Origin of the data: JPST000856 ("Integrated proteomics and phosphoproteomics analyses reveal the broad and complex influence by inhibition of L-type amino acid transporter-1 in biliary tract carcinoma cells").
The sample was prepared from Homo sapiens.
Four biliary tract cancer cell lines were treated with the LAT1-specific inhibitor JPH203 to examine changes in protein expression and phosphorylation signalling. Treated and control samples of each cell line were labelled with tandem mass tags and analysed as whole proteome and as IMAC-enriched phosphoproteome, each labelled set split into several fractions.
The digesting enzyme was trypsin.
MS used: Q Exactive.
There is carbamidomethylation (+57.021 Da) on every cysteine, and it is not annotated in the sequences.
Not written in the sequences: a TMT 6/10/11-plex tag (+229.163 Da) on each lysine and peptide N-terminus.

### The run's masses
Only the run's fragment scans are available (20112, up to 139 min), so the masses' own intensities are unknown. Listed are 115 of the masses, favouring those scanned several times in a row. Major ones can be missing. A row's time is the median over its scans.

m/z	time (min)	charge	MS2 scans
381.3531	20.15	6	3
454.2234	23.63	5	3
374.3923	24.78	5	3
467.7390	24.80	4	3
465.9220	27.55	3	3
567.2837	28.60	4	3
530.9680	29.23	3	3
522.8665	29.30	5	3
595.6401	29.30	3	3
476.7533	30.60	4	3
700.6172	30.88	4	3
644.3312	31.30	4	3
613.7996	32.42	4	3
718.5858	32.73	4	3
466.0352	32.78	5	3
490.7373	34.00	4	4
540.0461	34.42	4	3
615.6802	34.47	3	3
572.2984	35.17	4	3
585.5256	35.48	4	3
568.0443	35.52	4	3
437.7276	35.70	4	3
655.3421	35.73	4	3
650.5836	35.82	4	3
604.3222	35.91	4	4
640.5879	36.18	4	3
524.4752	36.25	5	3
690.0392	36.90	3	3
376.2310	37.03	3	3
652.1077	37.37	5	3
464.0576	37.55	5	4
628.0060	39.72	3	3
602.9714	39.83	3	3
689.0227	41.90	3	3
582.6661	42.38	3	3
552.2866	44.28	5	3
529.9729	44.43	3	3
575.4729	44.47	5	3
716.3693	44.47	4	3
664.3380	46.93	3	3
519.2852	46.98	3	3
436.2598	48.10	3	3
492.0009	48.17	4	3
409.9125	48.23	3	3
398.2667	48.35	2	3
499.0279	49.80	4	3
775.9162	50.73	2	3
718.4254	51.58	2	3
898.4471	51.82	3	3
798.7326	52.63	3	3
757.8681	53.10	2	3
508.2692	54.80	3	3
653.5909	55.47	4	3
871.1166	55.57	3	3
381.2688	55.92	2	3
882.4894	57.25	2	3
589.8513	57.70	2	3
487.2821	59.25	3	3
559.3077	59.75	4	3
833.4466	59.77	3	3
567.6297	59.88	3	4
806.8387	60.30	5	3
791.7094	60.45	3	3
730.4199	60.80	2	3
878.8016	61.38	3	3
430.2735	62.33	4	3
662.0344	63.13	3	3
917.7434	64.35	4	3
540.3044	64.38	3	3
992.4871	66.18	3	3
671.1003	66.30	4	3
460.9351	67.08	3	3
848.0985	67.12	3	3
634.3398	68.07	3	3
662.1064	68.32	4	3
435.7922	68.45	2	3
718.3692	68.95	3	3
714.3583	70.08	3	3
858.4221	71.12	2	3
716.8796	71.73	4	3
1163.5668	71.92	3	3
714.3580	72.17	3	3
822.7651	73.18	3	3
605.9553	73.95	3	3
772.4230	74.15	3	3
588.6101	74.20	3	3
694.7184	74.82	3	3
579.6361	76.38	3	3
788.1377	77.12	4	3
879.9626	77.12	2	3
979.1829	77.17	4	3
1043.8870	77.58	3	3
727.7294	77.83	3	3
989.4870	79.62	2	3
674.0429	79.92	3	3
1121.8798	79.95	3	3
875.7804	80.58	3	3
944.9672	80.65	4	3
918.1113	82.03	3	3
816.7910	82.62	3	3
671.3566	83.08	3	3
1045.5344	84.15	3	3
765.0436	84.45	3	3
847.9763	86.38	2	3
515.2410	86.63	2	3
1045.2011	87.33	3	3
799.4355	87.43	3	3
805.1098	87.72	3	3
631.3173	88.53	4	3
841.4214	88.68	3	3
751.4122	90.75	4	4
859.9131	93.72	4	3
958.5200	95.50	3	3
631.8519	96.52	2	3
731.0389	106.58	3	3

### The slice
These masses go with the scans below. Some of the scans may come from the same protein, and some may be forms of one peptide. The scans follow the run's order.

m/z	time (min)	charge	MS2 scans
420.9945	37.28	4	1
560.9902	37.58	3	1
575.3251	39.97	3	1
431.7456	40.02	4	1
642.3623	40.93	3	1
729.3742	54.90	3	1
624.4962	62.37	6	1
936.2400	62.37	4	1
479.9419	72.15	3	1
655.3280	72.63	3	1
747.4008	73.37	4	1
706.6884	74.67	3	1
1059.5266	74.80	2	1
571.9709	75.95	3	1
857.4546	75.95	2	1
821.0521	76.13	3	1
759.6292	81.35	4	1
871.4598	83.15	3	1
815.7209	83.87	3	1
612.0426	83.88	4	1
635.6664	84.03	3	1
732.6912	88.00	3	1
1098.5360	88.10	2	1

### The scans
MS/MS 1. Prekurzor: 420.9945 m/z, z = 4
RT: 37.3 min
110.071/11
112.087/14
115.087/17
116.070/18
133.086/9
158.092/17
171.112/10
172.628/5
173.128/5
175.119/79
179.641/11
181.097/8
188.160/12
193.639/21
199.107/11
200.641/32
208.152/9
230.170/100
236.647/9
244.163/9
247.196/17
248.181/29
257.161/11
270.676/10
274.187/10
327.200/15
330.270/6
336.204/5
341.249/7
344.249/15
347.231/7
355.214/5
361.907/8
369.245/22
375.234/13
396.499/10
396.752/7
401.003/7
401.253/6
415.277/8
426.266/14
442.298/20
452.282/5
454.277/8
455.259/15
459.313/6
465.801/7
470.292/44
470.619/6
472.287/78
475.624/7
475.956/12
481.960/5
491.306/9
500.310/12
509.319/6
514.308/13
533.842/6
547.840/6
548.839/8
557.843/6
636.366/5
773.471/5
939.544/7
Best candidate: RTPS(ph)TKPTVR - very likely, 90%; or RTPST(ph)KPTVR - long shot, 10%
Peak labels (best match): 175.119 y(1) +R; 274.187 y(2) +V; 375.234 y(3) +T; 472.287 y(4) +P; 236.647 y(4)^2; 415.277 y(5)^2 +K; 465.801 y(6)^2 +T; 193.639 b(1)^2 +R; 244.163 b(2)^2 +T; 158.092 y(1)-NH3; 257.161 y(2)-NH3; 454.277 y(4)-H2O; 455.259 y(4)-NH3; 500.310 y(7)-H3PO4^2; 548.839 y(8)-H3PO4^2; 470.292 b(2)-NH3; 327.200 b(4)-H3PO4^2; 396.499 prec-H3PO4^4; 112.087 immonium R-NH3; 230.170 tag ion; 396.752 prec-H3PO4^4 isotope

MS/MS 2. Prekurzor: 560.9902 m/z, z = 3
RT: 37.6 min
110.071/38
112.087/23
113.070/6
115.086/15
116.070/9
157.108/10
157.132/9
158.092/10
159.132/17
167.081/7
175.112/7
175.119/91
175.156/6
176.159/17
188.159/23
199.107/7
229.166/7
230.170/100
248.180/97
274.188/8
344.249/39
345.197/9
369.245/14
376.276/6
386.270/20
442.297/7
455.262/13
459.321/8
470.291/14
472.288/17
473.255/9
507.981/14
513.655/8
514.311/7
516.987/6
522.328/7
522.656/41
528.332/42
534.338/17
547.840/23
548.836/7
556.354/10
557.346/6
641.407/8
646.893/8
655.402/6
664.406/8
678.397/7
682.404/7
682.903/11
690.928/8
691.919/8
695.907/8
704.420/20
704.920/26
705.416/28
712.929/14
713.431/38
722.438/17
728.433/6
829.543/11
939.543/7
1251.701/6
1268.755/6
Same neutral mass as scan 1, at another charge and at about the same time. The peaks in common include that scan's y(1), y(2) and y(4).
Best candidate: RTPS(ph)TKPTVR - toss-up, 55%; or RTPST(ph)KPTVR - long shot, 35%; or RT(ph)PSTKPTVR - long shot, 5%
Peak labels (best match): 175.119 y(1) +R; 274.188 y(2) +V; 472.288 y(4) +PT; 829.543 y(5) +K; 386.270 b(1) +R; 157.108 y(1)-H2O; 158.092 y(1)-NH3; 455.262 y(4)-NH3; 548.836 y(8)-H3PO4^2; 470.291 b(2)-NH3; 556.354 b(6)-H3PO4^2; 655.402 b(8)-H3PO4^2; 459.321 a(2); 528.332 prec-H3PO4^3; 112.087 immonium R-NH3; 230.170 tag ion

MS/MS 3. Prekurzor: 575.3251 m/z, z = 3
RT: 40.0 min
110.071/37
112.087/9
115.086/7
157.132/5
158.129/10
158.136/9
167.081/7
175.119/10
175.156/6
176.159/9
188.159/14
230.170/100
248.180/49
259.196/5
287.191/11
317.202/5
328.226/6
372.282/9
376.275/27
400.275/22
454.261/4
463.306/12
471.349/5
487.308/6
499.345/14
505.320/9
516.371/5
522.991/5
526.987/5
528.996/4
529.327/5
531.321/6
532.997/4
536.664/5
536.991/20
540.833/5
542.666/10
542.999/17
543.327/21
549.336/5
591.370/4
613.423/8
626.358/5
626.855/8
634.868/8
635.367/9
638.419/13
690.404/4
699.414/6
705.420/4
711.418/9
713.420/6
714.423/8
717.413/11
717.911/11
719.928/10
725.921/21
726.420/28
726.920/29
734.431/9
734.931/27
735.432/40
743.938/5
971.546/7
Best candidate: GLVRPGSS(ph)REK - toss-up, 55%; or GLVRPGS(ph)SREK - toss-up, 45%
Peak labels (best match): 376.275 y(1) +K; 505.320 y(2) +E; 287.191 b(1) +G; 400.275 b(2) +L; 499.345 b(3) +V; 328.226 b(4)^2 +R; 487.308 y(2)-H2O; 971.546 y(7)-H3PO4; 638.419 b(4)-NH3; 259.196 a(1); 372.282 a(2); 471.349 a(3); 542.666 prec-H3PO4^3; 112.087 immonium R-NH3; 230.170 tag ion; 542.999 prec-H3PO4^3 isotope

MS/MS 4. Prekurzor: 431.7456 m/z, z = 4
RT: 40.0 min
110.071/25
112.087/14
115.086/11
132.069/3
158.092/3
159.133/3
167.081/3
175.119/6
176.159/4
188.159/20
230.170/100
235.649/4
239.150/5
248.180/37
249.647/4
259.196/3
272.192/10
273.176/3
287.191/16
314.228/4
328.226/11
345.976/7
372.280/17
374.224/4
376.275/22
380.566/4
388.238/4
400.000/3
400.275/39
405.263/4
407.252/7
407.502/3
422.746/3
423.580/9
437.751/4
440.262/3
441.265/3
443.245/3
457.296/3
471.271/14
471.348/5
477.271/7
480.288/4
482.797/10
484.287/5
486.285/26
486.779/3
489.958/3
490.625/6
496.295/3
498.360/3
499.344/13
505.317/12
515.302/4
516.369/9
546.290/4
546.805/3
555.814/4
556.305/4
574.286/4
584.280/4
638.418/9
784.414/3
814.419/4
Best candidate: GLVRPGS(ph)SREK - toss-up, 55%; or GLVRPGSS(ph)REK - toss-up, 45%
Peak labels (best match): 376.275 y(1) +K; 505.317 y(2) +E; 287.191 b(1) +G; 400.275 b(2) +L; 499.344 b(3) +V; 328.226 b(4)^2 +R; 405.263 b(6)^2 +PG; 437.751 y(6)-H3PO4^2; 638.418 b(4)-NH3; 259.196 a(1); 372.280 a(2); 471.348 a(3); 407.252 prec-H3PO4^4; 112.087 immonium R-NH3; 230.170 tag ion; 407.502 prec-H3PO4^4 isotope

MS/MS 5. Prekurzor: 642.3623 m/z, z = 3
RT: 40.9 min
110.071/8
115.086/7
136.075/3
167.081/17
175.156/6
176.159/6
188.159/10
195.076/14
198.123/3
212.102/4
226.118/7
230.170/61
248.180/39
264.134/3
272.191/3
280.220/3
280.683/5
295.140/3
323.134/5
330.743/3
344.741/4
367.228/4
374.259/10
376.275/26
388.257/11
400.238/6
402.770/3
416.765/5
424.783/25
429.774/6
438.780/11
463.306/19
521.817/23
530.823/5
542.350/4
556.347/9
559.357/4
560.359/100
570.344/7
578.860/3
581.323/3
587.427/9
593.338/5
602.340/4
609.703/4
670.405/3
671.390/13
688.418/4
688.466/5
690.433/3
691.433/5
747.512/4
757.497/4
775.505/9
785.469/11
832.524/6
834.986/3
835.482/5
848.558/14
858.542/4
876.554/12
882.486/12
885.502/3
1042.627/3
Best candidate: KTSTPS(ph)PQPSK - very likely, 95%
Peak labels: 376.275 y(1) +K; 463.306 y(2) +S; 560.359 y(3) +P; 280.683 y(3)^2; 688.418 y(4) +Q; 785.469 y(5) +P; 587.427 b(1) +K; 344.741 b(2)^2 +T; 775.505 b(3) +S; 388.257 b(3)^2; 876.554 b(4) +T; 438.780 b(4)^2; 542.350 y(3)-H2O; 670.405 y(4)-H2O; 671.390 y(4)-NH3; 757.497 b(3)-H2O; 858.542 b(4)-H2O; 429.774 b(4)-H2O^2; 1042.627 b(6)-H3PO4; 521.817 b(6)-H3PO4^2; 570.344 b(7)-H3PO4^2; 747.512 a(3); 848.558 a(4); 609.703 prec-H3PO4^3; 198.123 int. PQ-CO; 226.118 int. PQ; 230.170 tag ion

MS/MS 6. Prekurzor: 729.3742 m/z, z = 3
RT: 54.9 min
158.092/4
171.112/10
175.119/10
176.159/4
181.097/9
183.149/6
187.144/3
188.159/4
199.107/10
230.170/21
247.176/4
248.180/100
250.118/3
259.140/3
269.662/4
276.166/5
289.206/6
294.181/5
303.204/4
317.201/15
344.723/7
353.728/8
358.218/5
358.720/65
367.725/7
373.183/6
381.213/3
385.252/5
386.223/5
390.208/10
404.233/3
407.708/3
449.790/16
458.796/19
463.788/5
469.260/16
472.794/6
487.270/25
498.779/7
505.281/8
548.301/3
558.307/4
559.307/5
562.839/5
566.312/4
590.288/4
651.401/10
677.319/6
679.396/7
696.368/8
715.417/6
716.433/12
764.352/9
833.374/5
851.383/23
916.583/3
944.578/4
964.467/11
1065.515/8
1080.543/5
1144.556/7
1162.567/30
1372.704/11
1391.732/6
Best candidate: SSTIPRNSNIAQNY(ph)RR - toss-up, 45%; or SSTIPRNS(ph)NIAQNYRR - toss-up, 40%; or anything else - long shot, 15%
Peak labels (best match): 175.119 y(1) +R; 317.201 b(1) +S; 404.233 b(2) +S; 505.281 b(3) +T; 715.417 b(5) +IP; 158.092 y(1)-NH3; 386.223 b(2)-H2O; 487.270 b(3)-H2O; 289.206 a(1); 230.170 tag ion

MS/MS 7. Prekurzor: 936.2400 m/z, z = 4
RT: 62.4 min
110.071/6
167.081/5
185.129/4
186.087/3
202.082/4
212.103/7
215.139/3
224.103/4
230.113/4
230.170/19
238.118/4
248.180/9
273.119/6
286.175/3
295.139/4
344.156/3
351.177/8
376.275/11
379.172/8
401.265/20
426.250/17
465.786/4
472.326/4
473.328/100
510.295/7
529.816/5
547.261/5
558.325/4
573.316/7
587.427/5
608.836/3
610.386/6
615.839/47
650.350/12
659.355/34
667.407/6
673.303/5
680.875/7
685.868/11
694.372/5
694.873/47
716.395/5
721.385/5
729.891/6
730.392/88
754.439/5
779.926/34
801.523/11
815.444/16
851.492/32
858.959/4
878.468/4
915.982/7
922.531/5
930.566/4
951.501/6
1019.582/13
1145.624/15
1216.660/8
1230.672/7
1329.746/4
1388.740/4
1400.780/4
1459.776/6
Best candidate: KVDEGAGDSAAVASGGAQTLALAGS(ph)PAPSGHPK - near certain, 99%
Peak labels: 376.275 y(1) +K; 473.328 y(2) +P; 610.386 y(3) +H; 667.407 y(4) +G; 754.439 y(5) +S; 851.492 y(6) +P; 426.250 y(6)^2; 922.531 y(7) +A; 1019.582 y(8) +P; 510.295 y(8)^2; 587.427 b(1) +K; 801.523 b(3) +VD; 401.265 b(3)^2; 930.566 b(4) +E; 465.786 b(4)^2; 529.816 b(6)^2 +GA; 558.325 b(7)^2 +G; 1230.672 b(8) +D; 615.839 b(8)^2; 659.355 b(9)^2 +S; 1388.740 b(10) +A; 694.873 b(10)^2; 1459.776 b(11) +A; 730.392 b(11)^2; 779.926 b(12)^2 +V; 815.444 b(13)^2 +A; 858.959 b(14)^2 +S; 915.982 b(16)^2 +GG; 951.501 b(17)^2 +A; 1145.624 y(10)-H3PO4; 573.316 y(10)-H3PO4^2; 1216.660 y(11)-H3PO4; 608.836 y(11)-H3PO4^2; 1329.746 y(12)-H3PO4; 1400.780 y(13)-H3PO4; 650.350 b(9)-H2O^2; 685.868 b(10)-H2O^2; 721.385 b(11)-H2O^2; 878.468 b(15)-H2O^2; 185.129 int. LA; 186.087 int. GAG; 202.082 int. SGG; 212.103 int. QT-H2O; 215.139 int. TL; 230.113 int. QT; 273.119 int. ASGG; 286.175 int. TLA; 379.172 int. PSGH; 547.261 int. PAPSGH; 110.071 immonium H; 230.170 tag ion

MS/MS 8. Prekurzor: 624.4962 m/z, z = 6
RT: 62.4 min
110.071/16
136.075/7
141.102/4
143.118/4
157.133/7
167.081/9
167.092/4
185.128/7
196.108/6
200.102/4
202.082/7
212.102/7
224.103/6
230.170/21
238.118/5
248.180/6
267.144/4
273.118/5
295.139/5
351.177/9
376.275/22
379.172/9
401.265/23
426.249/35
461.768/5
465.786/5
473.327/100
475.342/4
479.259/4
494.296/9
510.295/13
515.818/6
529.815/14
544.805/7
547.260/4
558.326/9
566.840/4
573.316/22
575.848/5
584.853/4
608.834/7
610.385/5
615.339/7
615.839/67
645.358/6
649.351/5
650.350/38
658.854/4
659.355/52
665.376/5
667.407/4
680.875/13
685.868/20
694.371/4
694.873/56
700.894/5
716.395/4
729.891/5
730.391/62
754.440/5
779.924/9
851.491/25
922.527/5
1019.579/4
Same neutral mass as scan 7, at another charge and at about the same time. Shared peaks include scan 7's y(3), y(4), y(5), y(6), y(6)^2, y(7), y(8) and y(8)^2.
Best candidate: KVDEGAGDSAAVASGGAQTLALAGS(ph)PAPSGHPK - near certain, 99%
Peak labels: 376.275 y(1) +K; 473.327 y(2) +P; 610.385 y(3) +H; 667.407 y(4) +G; 754.440 y(5) +S; 851.491 y(6) +P; 426.249 y(6)^2; 922.527 y(7) +A; 461.768 y(7)^2; 1019.579 y(8) +P; 510.295 y(8)^2; 401.265 b(3)^2 +KVD; 465.786 b(4)^2 +E; 494.296 b(5)^2 +G; 529.815 b(6)^2 +A; 558.326 b(7)^2 +G; 615.839 b(8)^2 +D; 659.355 b(9)^2 +S; 694.873 b(10)^2 +A; 730.391 b(11)^2 +A; 779.924 b(12)^2 +V; 544.805 y(9)-H3PO4^2; 573.316 y(10)-H3PO4^2; 608.834 y(11)-H3PO4^2; 665.376 y(12)-H3PO4^2; 700.894 y(13)-H3PO4^2; 650.350 b(9)-H2O^2; 685.868 b(10)-H2O^2; 157.133 int. LA-CO; 185.128 int. LA; 200.102 int. AQ; 202.082 int. SGG; 273.118 int. ASGG; 379.172 int. PSGH; 547.260 int. PAPSGH; 110.071 immonium H; 230.170 tag ion

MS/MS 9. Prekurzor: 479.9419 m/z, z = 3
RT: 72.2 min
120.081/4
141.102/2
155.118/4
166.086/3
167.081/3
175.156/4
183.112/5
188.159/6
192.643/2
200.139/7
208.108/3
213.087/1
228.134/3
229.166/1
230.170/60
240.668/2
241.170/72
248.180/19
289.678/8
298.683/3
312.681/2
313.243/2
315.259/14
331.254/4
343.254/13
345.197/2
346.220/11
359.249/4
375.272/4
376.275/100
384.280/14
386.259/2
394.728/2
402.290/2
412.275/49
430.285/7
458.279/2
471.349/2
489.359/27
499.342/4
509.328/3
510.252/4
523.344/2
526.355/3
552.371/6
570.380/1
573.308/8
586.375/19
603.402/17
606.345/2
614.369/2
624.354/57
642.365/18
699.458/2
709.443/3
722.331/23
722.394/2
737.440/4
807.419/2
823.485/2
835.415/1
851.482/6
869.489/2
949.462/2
Best candidate: IS(ph)PDLNIK - near certain, 99%
Peak labels: 376.275 y(1) +K; 489.359 y(2) +I; 603.402 y(3) +N; 343.254 b(1) +I; 510.252 b(2) +S(ph); 722.331 b(4) +PD; 835.415 b(5) +L; 949.462 b(6) +N; 359.249 y(1)-NH3; 471.349 y(2)-H2O; 586.375 y(3)-NH3; 699.458 y(4)-NH3; 412.275 b(2)-H3PO4; 509.328 b(3)-H3PO4; 624.354 b(4)-H3PO4; 737.440 b(5)-H3PO4; 851.482 b(6)-H3PO4; 315.259 a(1); 807.419 a(5); 200.139 int. LN-CO; 213.087 int. PD; 228.134 int. LN; 230.170 tag ion

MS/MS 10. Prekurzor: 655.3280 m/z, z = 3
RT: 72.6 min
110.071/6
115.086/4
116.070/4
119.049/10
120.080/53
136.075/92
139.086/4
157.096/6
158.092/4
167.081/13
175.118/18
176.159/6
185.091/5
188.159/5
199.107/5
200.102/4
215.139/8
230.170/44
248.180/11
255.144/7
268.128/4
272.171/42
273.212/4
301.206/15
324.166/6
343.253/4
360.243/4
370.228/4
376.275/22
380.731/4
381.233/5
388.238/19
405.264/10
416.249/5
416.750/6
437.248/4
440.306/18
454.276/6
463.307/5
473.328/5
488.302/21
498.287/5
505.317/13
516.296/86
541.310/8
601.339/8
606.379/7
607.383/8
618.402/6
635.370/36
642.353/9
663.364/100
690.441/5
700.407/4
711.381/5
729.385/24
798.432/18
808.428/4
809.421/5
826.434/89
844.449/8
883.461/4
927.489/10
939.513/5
Best candidate: ASQFYITPSTSLS(ph)PR - very likely, 95%
Peak labels: 175.118 y(1) +R; 272.171 y(2) +P; 301.206 b(1) +A; 388.238 b(2) +S; 516.296 b(3) +Q; 663.364 b(4) +F; 826.434 b(5) +Y; 939.513 b(6) +I; 158.092 y(1)-NH3; 255.144 y(2)-NH3; 454.276 y(4)-H3PO4; 541.310 y(5)-H3PO4; 642.353 y(6)-H3PO4; 729.385 y(7)-H3PO4; 927.489 y(9)-H3PO4; 370.228 b(2)-H2O; 498.287 b(3)-H2O; 273.212 a(1); 360.243 a(2); 488.302 a(3); 635.370 a(4); 798.432 a(5); 157.096 int. PS-CO; 167.081 int. PS-H2O; 185.091 int. PS; 199.107 int. TP; 215.139 int. IT; 120.080 immonium F; 136.075 immonium Y; 230.170 tag ion

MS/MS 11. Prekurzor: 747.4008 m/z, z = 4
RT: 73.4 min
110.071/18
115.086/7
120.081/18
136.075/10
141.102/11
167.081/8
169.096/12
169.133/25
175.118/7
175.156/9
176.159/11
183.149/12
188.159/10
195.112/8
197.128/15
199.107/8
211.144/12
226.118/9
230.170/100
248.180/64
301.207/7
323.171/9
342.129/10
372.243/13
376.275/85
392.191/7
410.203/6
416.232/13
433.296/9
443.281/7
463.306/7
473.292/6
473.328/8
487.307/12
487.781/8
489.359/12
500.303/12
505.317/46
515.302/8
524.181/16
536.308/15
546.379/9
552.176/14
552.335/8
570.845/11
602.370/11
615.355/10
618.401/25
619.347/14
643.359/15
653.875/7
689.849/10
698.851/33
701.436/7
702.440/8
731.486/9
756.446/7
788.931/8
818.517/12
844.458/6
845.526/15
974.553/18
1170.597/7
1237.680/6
Best candidate: EKEEPPS(ph)PIEATPPQSLLEK - very likely, 90%
Peak labels: 376.275 y(1) +K; 505.317 y(2) +E; 618.401 y(3) +L; 731.486 y(4) +L; 818.517 y(5) +S; 570.845 y(8)^2 +PPQ; 974.553 b(4); 487.781 b(4)^2; 536.308 b(5)^2 +P; 487.307 y(2)-H2O; 1237.680 b(7)-H3PO4; 619.347 b(7)-H3PO4^2; 788.931 b(10)-H3PO4^2; 323.171 int. PPQ; 410.203 int. PPQS; 230.170 tag ion

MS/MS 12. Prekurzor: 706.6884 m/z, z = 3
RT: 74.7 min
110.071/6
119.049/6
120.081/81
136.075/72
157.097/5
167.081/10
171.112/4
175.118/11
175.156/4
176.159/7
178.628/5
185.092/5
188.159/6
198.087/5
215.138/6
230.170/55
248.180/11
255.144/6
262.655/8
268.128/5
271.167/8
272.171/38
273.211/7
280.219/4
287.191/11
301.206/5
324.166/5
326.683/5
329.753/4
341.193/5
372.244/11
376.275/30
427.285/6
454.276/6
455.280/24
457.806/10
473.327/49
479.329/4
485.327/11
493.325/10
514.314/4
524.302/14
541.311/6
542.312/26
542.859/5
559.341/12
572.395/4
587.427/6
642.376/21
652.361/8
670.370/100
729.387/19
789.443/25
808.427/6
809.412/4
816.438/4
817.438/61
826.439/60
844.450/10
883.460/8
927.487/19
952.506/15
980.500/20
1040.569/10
Compared with scan 10, this peptide measures about 154.08 Da heavier. Recurring here: scan 10's y(1) and y(2). Moved by the same mass: scan 10's b(1) to 455.280 (b(3) here), b(2) to 542.312 (b(4) here), b(3) to 670.370 (b(5) here), b(4) to 817.438 (b(6) here), b(5) to 980.500 (b(7) here).
Best candidate: GPASQFYITPSTSLS(ph)PR - near certain, 98%
Peak labels: 175.118 y(1) +R; 272.171 y(2) +P; 287.191 b(1) +G; 455.280 b(3) +PA; 542.312 b(4) +S; 670.370 b(5) +Q; 817.438 b(6) +F; 980.500 b(7) +Y; 255.144 y(2)-NH3; 341.193 y(3)-H3PO4; 454.276 y(4)-H3PO4; 541.311 y(5)-H3PO4; 729.387 y(7)-H3PO4; 826.439 y(8)-H3PO4; 927.487 y(9)-H3PO4; 1040.569 y(10)-H3PO4; 524.302 b(4)-H2O; 652.361 b(5)-H2O; 427.285 a(3); 514.314 a(4); 642.376 a(5); 789.443 a(6); 952.506 a(7); 157.097 int. PS-CO; 167.081 int. PS-H2O; 185.092 int. PS; 215.138 int. IT; 120.081 immonium F; 136.075 immonium Y; 230.170 tag ion

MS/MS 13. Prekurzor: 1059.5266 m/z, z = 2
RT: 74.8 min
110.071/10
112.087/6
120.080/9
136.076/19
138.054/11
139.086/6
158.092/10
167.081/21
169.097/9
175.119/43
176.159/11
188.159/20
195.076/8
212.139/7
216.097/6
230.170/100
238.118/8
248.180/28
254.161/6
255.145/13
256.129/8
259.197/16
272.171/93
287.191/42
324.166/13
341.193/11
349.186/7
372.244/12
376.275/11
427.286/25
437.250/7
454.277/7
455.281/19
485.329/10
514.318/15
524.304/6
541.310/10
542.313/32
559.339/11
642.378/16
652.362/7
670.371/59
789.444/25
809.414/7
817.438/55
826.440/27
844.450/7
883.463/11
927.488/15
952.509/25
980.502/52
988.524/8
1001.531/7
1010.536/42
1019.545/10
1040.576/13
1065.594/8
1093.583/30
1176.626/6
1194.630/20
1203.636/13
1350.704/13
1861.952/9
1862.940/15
The same neutral mass as scan 12, at another charge and at about the same time. Recurring here: that scan's b(1), b(3), b(4), b(5), b(6), b(7), y(1) and y(2).
Best candidate: GPASQFYITPSTSLS(ph)PR - near certain, 98%
Peak labels: 175.119 y(1) +R; 272.171 y(2) +P; 287.191 b(1) +G; 455.281 b(3) +PA; 542.313 b(4) +S; 670.371 b(5) +Q; 817.438 b(6) +F; 980.502 b(7) +Y; 1093.583 b(8) +I; 1194.630 b(9) +T; 158.092 y(1)-NH3; 254.161 y(2)-H2O; 255.145 y(2)-NH3; 341.193 y(3)-H3PO4; 454.277 y(4)-H3PO4; 541.310 y(5)-H3PO4; 826.440 y(8)-H3PO4; 927.488 y(9)-H3PO4; 1040.576 y(10)-H3PO4; 1203.636 y(11)-H3PO4; 1350.704 y(12)-H3PO4; 524.304 b(4)-H2O; 652.362 b(5)-H2O; 1176.626 b(9)-H2O; 259.197 a(1); 427.286 a(3); 514.318 a(4); 642.378 a(5); 789.444 a(6); 952.509 a(7); 1065.594 a(8); 1010.536 prec-H3PO4^2; 169.097 int. PA; 216.097 int. SQ; 238.118 int. PAS-H2O; 256.129 int. PAS; 112.087 immonium R-NH3; 120.080 immonium F; 136.076 immonium Y; 230.170 tag ion

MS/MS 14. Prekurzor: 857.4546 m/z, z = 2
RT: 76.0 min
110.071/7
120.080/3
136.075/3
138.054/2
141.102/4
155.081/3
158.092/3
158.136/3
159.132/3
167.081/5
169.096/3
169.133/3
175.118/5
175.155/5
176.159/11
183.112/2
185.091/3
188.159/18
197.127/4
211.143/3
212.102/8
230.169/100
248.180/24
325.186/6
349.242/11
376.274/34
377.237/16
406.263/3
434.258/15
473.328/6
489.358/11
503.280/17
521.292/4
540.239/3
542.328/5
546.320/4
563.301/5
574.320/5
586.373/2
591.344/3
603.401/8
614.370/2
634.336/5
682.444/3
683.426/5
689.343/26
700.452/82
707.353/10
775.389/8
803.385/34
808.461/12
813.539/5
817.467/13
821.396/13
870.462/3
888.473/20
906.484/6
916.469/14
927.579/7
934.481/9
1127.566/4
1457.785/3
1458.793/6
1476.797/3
Best candidate: FGS(ph)ADNIPNLK - near certain, 99%
Peak labels: 376.274 y(1) +K; 489.358 y(2) +L; 603.401 y(3) +N; 700.452 y(4) +P; 813.539 y(5) +I; 927.579 y(6) +N; 377.237 b(1) +F; 434.258 b(2) +G; 586.373 y(3)-NH3; 682.444 y(4)-H2O; 683.426 y(4)-NH3; 503.280 b(3)-H3PO4; 574.320 b(4)-H3PO4; 689.343 b(5)-H3PO4; 803.385 b(6)-H3PO4; 916.469 b(7)-H3PO4; 1127.566 b(9)-H3PO4; 349.242 a(1); 406.263 a(2); 808.461 prec-H3PO4^2; 211.143 int. IP; 212.102 int. PN; 325.186 int. NIP; 120.080 immonium F; 230.169 tag ion

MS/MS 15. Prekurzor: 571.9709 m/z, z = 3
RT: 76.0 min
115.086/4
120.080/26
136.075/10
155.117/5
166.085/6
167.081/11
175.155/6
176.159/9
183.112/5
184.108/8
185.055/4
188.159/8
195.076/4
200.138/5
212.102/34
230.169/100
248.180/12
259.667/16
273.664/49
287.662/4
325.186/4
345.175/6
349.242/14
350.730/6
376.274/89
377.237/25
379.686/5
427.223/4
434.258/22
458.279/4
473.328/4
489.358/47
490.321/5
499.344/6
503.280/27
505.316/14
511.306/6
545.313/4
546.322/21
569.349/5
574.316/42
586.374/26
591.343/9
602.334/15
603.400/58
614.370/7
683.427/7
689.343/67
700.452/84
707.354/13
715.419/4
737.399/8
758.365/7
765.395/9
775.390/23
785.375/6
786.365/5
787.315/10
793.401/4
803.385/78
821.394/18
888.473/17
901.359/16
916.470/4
Same neutral mass as scan 14, in a different charge state and at about the same time. The peaks in common include scan 14's b(1), b(2), y(1), y(2), y(3) and y(4).
Best candidate: FGS(ph)ADNIPNLK - near certain, 99%
Peak labels: 376.274 y(1) +K; 489.358 y(2) +L; 603.400 y(3) +N; 700.452 y(4) +P; 350.730 y(4)^2; 377.237 b(1) +F; 434.258 b(2) +G; 787.315 b(5) +S(ph)AD; 901.359 b(6) +N; 586.374 y(3)-NH3; 683.427 y(4)-NH3; 503.280 b(3)-H3PO4; 574.316 b(4)-H3PO4; 689.343 b(5)-H3PO4; 803.385 b(6)-H3PO4; 916.470 b(7)-H3PO4; 349.242 a(1); 184.108 int. PN-CO; 212.102 int. PN; 325.186 int. NIP; 120.080 immonium F; 230.169 tag ion

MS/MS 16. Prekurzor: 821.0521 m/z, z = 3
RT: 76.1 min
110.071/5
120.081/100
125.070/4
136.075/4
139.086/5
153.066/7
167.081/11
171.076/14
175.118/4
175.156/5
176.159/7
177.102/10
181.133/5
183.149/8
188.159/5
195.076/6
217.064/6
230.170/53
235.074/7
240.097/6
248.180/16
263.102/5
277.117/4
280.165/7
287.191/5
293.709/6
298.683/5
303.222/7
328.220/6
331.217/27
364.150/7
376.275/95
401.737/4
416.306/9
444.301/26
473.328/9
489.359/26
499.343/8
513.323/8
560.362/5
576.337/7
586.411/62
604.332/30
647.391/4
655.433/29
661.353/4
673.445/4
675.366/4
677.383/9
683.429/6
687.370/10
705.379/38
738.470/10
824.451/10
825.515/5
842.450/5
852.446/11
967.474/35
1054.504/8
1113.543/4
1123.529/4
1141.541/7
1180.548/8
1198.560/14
Best candidate: TICTFDSSGFESM(ox)S(ph)PIK - very likely, 90%; or TICTFDSSGFES(ph)M(ox)SPIK - long shot, 10%
Peak labels (best match): 376.275 y(1) +K; 489.359 y(2) +I; 586.411 y(3) +P; 293.709 y(3)^2; 331.217 b(1) +T; 444.301 b(2) +I; 604.332 b(3) +C; 705.379 b(4) +T; 852.446 b(5) +F; 967.474 b(6) +D; 1054.504 b(7) +S; 1141.541 b(8) +S; 1198.560 b(9) +G; 655.433 y(4)-H3PO4; 328.220 y(4)-H3PO4^2; 401.737 y(5)-H3PO4^2; 687.370 b(4)-H2O; 1123.529 b(8)-H2O; 1180.548 b(9)-H2O; 303.222 a(1); 416.306 a(2); 576.337 a(3); 677.383 a(4); 824.451 a(5); 1113.543 a(8); 217.064 int. SM(ox)-H2O; 235.074 int. SM(ox); 263.102 int. FD; 277.117 int. FE; 364.150 int. TFD; 120.081 immonium F; 230.170 tag ion

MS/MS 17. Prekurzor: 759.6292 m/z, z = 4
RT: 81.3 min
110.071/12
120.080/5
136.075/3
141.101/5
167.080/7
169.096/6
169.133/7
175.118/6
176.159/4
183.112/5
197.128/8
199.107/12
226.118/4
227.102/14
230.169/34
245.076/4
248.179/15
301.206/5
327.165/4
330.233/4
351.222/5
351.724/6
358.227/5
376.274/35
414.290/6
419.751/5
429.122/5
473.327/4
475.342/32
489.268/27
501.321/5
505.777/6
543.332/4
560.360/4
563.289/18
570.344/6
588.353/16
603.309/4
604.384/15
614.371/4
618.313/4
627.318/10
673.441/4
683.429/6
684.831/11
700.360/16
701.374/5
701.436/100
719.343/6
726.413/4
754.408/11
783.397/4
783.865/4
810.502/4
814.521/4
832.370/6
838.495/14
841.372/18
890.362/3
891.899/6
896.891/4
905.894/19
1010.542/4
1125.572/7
Best candidate: ALSSLHGDDQDS(ph)EDEVLTIPEVK - near certain, 99%
Peak labels: 376.274 y(1) +K; 475.342 y(2) +V; 604.384 y(3) +E; 351.222 y(4)^2 +P; 814.521 y(5) +I; 301.206 b(1) +A; 414.290 b(2) +L; 501.321 b(3) +S; 588.353 b(4) +S; 701.436 b(5) +L; 838.495 b(6) +H; 419.751 b(6)^2; 1010.542 b(8) +GD; 505.777 b(8)^2; 1125.572 b(9) +D; 563.289 b(9)^2; 627.318 b(10)^2 +Q; 684.831 b(11)^2 +D; 890.362 b(14)^2 +S(ph)ED; 570.344 b(4)-H2O; 683.429 b(5)-H2O; 618.313 b(10)-H2O^2; 719.343 b(12)-H3PO4^2; 783.865 b(13)-H3PO4^2; 841.372 b(14)-H3PO4^2; 905.894 b(15)-H3PO4^2; 473.327 a(3); 560.360 a(4); 673.441 a(5); 810.502 a(6); 199.107 int. PE-CO; 227.102 int. PE; 245.076 int. ED; 110.071 immonium H; 230.169 tag ion

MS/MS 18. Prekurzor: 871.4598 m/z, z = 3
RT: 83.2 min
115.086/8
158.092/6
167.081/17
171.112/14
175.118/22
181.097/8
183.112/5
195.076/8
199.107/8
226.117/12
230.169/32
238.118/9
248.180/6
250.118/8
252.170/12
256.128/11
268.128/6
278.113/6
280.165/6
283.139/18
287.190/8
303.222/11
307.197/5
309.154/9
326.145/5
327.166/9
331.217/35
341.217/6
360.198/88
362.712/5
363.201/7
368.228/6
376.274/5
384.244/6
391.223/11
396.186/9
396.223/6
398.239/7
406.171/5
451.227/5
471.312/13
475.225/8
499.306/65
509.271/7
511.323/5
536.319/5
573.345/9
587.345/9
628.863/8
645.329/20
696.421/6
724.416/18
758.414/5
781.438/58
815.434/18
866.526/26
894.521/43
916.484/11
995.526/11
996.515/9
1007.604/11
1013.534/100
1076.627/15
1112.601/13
Best candidate: TPAPQGLLS(ph)PTQVPTGLGLDGQR - near certain, 98%
Peak labels: 175.118 y(1) +R; 360.198 y(3) +GQ; 475.225 y(4) +D; 238.118 y(4)^2; 645.329 y(6) +GL; 758.414 y(7) +L; 815.434 y(8) +G; 916.484 y(9) +T; 1013.534 y(10) +P; 1112.601 y(11) +V; 331.217 b(1) +T; 499.306 b(3) +PA; 724.416 b(5) +PQ; 781.438 b(6) +G; 894.521 b(7) +L; 1007.604 b(8) +L; 158.092 y(1)-NH3; 995.526 y(10)-H2O; 996.515 y(10)-NH3; 1076.627 b(9)-H3PO4; 303.222 a(1); 471.312 a(3); 696.421 a(5); 866.526 a(7); 171.112 int. GL; 181.097 int. PT-H2O; 199.107 int. PT; 226.117 int. PQ; 256.128 int. PTG; 283.139 int. PQG; 309.154 int. PTQ-H2O; 327.166 int. PTQ; 341.217 int. GLGL; 396.223 int. PQGL; 451.227 int. PAPQG; 230.169 tag ion

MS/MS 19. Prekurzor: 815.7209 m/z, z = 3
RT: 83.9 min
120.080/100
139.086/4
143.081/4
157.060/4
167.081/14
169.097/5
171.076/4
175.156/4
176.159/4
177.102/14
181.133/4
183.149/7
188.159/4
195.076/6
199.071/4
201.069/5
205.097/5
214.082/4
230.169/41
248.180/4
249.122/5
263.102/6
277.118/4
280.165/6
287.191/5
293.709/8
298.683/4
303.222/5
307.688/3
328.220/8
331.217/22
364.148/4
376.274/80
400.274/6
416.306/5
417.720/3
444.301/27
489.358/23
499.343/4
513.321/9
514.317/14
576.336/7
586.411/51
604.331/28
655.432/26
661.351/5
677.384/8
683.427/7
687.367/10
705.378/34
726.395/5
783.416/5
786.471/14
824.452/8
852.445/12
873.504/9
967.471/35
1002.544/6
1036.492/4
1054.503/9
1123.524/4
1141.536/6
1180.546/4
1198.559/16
Compared with scan 16, this peptide measures about 15.99 Da lighter. The peaks in common include scan 16's b(6), b(7), b(8), b(9), y(1), y(2), y(3) and y(3)^2.
Best candidate: TICTFDSSGFESMS(ph)PIK - near certain, 99%
Peak labels: 376.274 y(1) +K; 489.358 y(2) +I; 586.411 y(3) +P; 293.709 y(3)^2; 331.217 b(1) +T; 444.301 b(2) +I; 604.331 b(3) +C; 705.378 b(4) +T; 852.445 b(5) +F; 967.471 b(6) +D; 1054.503 b(7) +S; 1141.536 b(8) +S; 1198.559 b(9) +G; 655.432 y(4)-H3PO4; 328.220 y(4)-H3PO4^2; 786.471 y(5)-H3PO4; 873.504 y(6)-H3PO4; 1002.544 y(7)-H3PO4; 687.367 b(4)-H2O; 1036.492 b(7)-H2O; 1123.524 b(8)-H2O; 1180.546 b(9)-H2O; 303.222 a(1); 416.306 a(2); 576.336 a(3); 677.384 a(4); 824.452 a(5); 177.102 int. GF-CO; 205.097 int. GF; 249.122 int. TF; 263.102 int. FD; 277.118 int. FE; 364.148 int. TFD; 120.080 immonium F; 230.169 tag ion

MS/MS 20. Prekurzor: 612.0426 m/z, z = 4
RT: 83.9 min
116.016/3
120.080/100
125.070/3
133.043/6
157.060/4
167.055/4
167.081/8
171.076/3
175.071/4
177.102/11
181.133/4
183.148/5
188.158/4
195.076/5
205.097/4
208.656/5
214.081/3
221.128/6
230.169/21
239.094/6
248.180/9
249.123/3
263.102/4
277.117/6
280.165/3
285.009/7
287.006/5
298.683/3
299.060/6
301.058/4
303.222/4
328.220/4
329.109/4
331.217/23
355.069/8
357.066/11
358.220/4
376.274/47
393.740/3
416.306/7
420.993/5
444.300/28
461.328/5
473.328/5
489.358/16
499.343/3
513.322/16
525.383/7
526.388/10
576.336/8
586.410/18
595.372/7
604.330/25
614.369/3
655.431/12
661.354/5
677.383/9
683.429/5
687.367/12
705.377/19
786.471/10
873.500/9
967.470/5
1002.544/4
Same neutral mass as scan 19, at another charge and at about the same time. The peaks in common include scan 19's b(1), b(2), b(3), b(4), b(6), y(1), y(2) and y(3).
Best candidate: TICTFDSSGFESMS(ph)PIK - near certain, 99%
Peak labels: 376.274 y(1) +K; 489.358 y(2) +I; 586.410 y(3) +P; 331.217 b(1) +T; 444.300 b(2) +I; 604.330 b(3) +C; 705.377 b(4) +T; 967.470 b(6) +FD; 655.431 y(4)-H3PO4; 328.220 y(4)-H3PO4^2; 786.471 y(5)-H3PO4; 393.740 y(5)-H3PO4^2; 873.500 y(6)-H3PO4; 1002.544 y(7)-H3PO4; 687.367 b(4)-H2O; 303.222 a(1); 416.306 a(2); 576.336 a(3); 677.383 a(4); 157.060 int. SS-H2O; 175.071 int. SS; 177.102 int. GF-CO; 205.097 int. GF; 221.128 int. TF-CO; 249.123 int. TF; 263.102 int. FD; 277.117 int. FE; 120.080 immonium F; 133.043 immonium C(cam); 230.169 tag ion

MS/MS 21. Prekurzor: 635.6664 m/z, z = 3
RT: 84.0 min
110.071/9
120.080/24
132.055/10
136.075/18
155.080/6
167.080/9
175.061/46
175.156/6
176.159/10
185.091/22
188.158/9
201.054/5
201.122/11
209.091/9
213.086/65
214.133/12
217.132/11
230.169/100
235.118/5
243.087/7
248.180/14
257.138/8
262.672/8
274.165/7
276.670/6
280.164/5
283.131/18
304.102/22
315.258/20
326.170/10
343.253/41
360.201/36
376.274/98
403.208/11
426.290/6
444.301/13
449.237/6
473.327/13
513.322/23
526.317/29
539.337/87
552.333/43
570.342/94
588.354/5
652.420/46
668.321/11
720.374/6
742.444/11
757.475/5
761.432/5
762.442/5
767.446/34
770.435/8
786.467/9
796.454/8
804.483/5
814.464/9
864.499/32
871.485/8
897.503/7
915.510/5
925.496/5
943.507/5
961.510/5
Best candidate: ITS(ph)GPFEPDLYK - near certain, 98%
Peak labels: 376.274 y(1) +K; 539.337 y(2) +Y; 652.420 y(3) +L; 767.446 y(4) +D; 864.499 y(5) +P; 343.253 b(1) +I; 444.301 b(2) +T; 668.321 b(4) +S(ph)G; 426.290 b(2)-H2O; 513.322 b(3)-H3PO4; 570.342 b(4)-H3PO4; 814.464 b(6)-H3PO4; 943.507 b(7)-H3PO4; 315.258 a(1); 155.080 int. GP; 185.091 int. PD-CO; 213.086 int. PD; 326.170 int. PDL; 120.080 immonium F; 136.075 immonium Y; 230.169 tag ion

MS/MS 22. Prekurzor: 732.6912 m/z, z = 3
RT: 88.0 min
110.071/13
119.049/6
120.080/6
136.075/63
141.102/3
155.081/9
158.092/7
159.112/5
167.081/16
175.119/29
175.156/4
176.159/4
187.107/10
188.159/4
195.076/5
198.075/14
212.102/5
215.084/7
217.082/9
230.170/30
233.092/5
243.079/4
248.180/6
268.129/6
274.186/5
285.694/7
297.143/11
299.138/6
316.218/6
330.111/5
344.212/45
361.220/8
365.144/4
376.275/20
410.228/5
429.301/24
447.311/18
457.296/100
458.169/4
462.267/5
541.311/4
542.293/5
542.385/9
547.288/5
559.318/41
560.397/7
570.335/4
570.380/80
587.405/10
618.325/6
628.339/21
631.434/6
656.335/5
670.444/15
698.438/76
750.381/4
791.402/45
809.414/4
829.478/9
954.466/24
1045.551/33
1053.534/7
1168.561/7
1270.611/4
Best candidate: NLLQMTDVYYS(ph)PTSVR - near certain, 99%
Peak labels: 175.119 y(1) +R; 274.186 y(2) +V; 361.220 y(3) +S; 462.267 y(4) +T; 559.318 y(5) +P; 344.212 b(1) +N; 457.296 b(2) +L; 570.380 b(3) +L; 698.438 b(4) +Q; 829.478 b(5) +M; 1045.551 b(7) +TD; 158.092 y(1)-NH3; 541.311 y(5)-H2O; 542.293 y(5)-NH3; 628.339 y(6)-H3PO4; 791.402 y(7)-H3PO4; 954.466 y(8)-H3PO4; 1053.534 y(9)-H3PO4; 1168.561 y(10)-H3PO4; 316.218 a(1); 429.301 a(2); 542.385 a(3); 670.444 a(4); 159.112 int. SV-CO; 187.107 int. SV; 217.082 int. TD; 136.075 immonium Y; 230.170 tag ion

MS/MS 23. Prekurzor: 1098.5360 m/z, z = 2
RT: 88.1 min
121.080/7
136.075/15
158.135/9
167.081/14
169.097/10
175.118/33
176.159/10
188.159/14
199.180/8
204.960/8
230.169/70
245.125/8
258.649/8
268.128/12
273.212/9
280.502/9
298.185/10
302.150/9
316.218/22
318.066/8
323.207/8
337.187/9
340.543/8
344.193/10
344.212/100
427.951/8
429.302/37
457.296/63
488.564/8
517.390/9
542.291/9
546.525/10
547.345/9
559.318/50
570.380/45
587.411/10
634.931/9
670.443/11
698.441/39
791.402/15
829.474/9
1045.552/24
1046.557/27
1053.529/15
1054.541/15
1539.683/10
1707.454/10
Same neutral mass as scan 22, at another charge and at about the same time. Recurring here: that scan's b(1), b(2), b(3), b(4), b(5), b(7), y(1) and y(5).
Best candidate: NLLQMTDVYYS(ph)PTSVR - near certain, 99%
Peak labels: 175.118 y(1) +R; 559.318 y(5); 344.212 b(1) +N; 457.296 b(2) +L; 570.380 b(3) +L; 698.441 b(4) +Q; 829.474 b(5) +M; 1045.552 b(7) +TD; 344.193 y(3)-NH3; 542.291 y(5)-NH3; 791.402 y(7)-H3PO4; 1053.529 y(9)-H3PO4; 316.218 a(1); 429.302 a(2); 670.443 a(4); 136.075 immonium Y; 230.169 tag ion; 1046.557 b(7) isotope; 1054.541 y(9)-H3PO4 isotope

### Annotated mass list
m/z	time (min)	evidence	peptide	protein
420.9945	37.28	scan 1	RTPS(ph)TKPTVR (site uncertain)	MTSS2
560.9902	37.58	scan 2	RTPS(ph)TKPTVR (site uncertain)	MTSS2
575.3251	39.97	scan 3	GLVRPGSS(ph)REK (site uncertain)	YLPM1
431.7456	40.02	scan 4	GLVRPGS(ph)SREK (site uncertain)	YLPM1
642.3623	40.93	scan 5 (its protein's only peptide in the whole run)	KTSTPS(ph)PQPSK	SMC5 (rests on one peptide)
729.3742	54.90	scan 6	SSTIPRNSNIAQNY(ph)RR (site uncertain)	MTSS2
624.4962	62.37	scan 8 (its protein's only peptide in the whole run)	KVDEGAGDSAAVASGGAQTLALAGS(ph)PAPSGHPK	OGFR (rests on one peptide)
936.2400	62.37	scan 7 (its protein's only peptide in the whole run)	KVDEGAGDSAAVASGGAQTLALAGS(ph)PAPSGHPK	OGFR (rests on one peptide)
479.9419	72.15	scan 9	IS(ph)PDLNIK	CDCA2
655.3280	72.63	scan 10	ASQFYITPSTSLS(ph)PR	YLPM1
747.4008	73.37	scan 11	EKEEPPS(ph)PIEATPPQSLLEK	PHF2
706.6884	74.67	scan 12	GPASQFYITPSTSLS(ph)PR	YLPM1
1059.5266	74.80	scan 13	GPASQFYITPSTSLS(ph)PR	YLPM1
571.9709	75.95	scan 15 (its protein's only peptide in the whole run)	FGS(ph)ADNIPNLK	TMCC1 (rests on one peptide)
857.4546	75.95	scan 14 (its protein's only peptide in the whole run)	FGS(ph)ADNIPNLK	TMCC1 (rests on one peptide)
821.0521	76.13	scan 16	TICTFDSSGFESM(ox)S(ph)PIK (site uncertain)	CDCA2
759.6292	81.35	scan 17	ALSSLHGDDQDS(ph)EDEVLTIPEVK	IGF2R
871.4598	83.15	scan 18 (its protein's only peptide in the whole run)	TPAPQGLLS(ph)PTQVPTGLGLDGQR	CABLES2 (rests on one peptide)
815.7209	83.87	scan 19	TICTFDSSGFESMS(ph)PIK	CDCA2
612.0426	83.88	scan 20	TICTFDSSGFESMS(ph)PIK	CDCA2
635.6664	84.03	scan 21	ITS(ph)GPFEPDLYK	PA2G4
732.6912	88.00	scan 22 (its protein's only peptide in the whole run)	NLLQMTDVYYS(ph)PTSVR	HEG1 (rests on one peptide)
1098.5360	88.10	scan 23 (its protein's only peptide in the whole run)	NLLQMTDVYYS(ph)PTSVR	HEG1 (rests on one peptide)

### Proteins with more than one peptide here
- Scans 1, 2 and 6: 2 peptides of Protein MTSS 2 (MTSS2, Q765P7). These scans cover residues 514-529 and 566-575 of its 747 residues.
- Scans 3, 4, 10, 12 and 13: 3 peptides of YLP motif-containing protein 1 (YLPM1, P49750). These scans cover residues 815-831 and 1082-1092 of its 2146 residues.
- Scans 9, 16, 19 and 20: 2 peptides of Cell division cycle-associated protein 2 (CDCA2, Q69YH5). These scans cover residues 755-762 and 923-939 of its 1023 residues.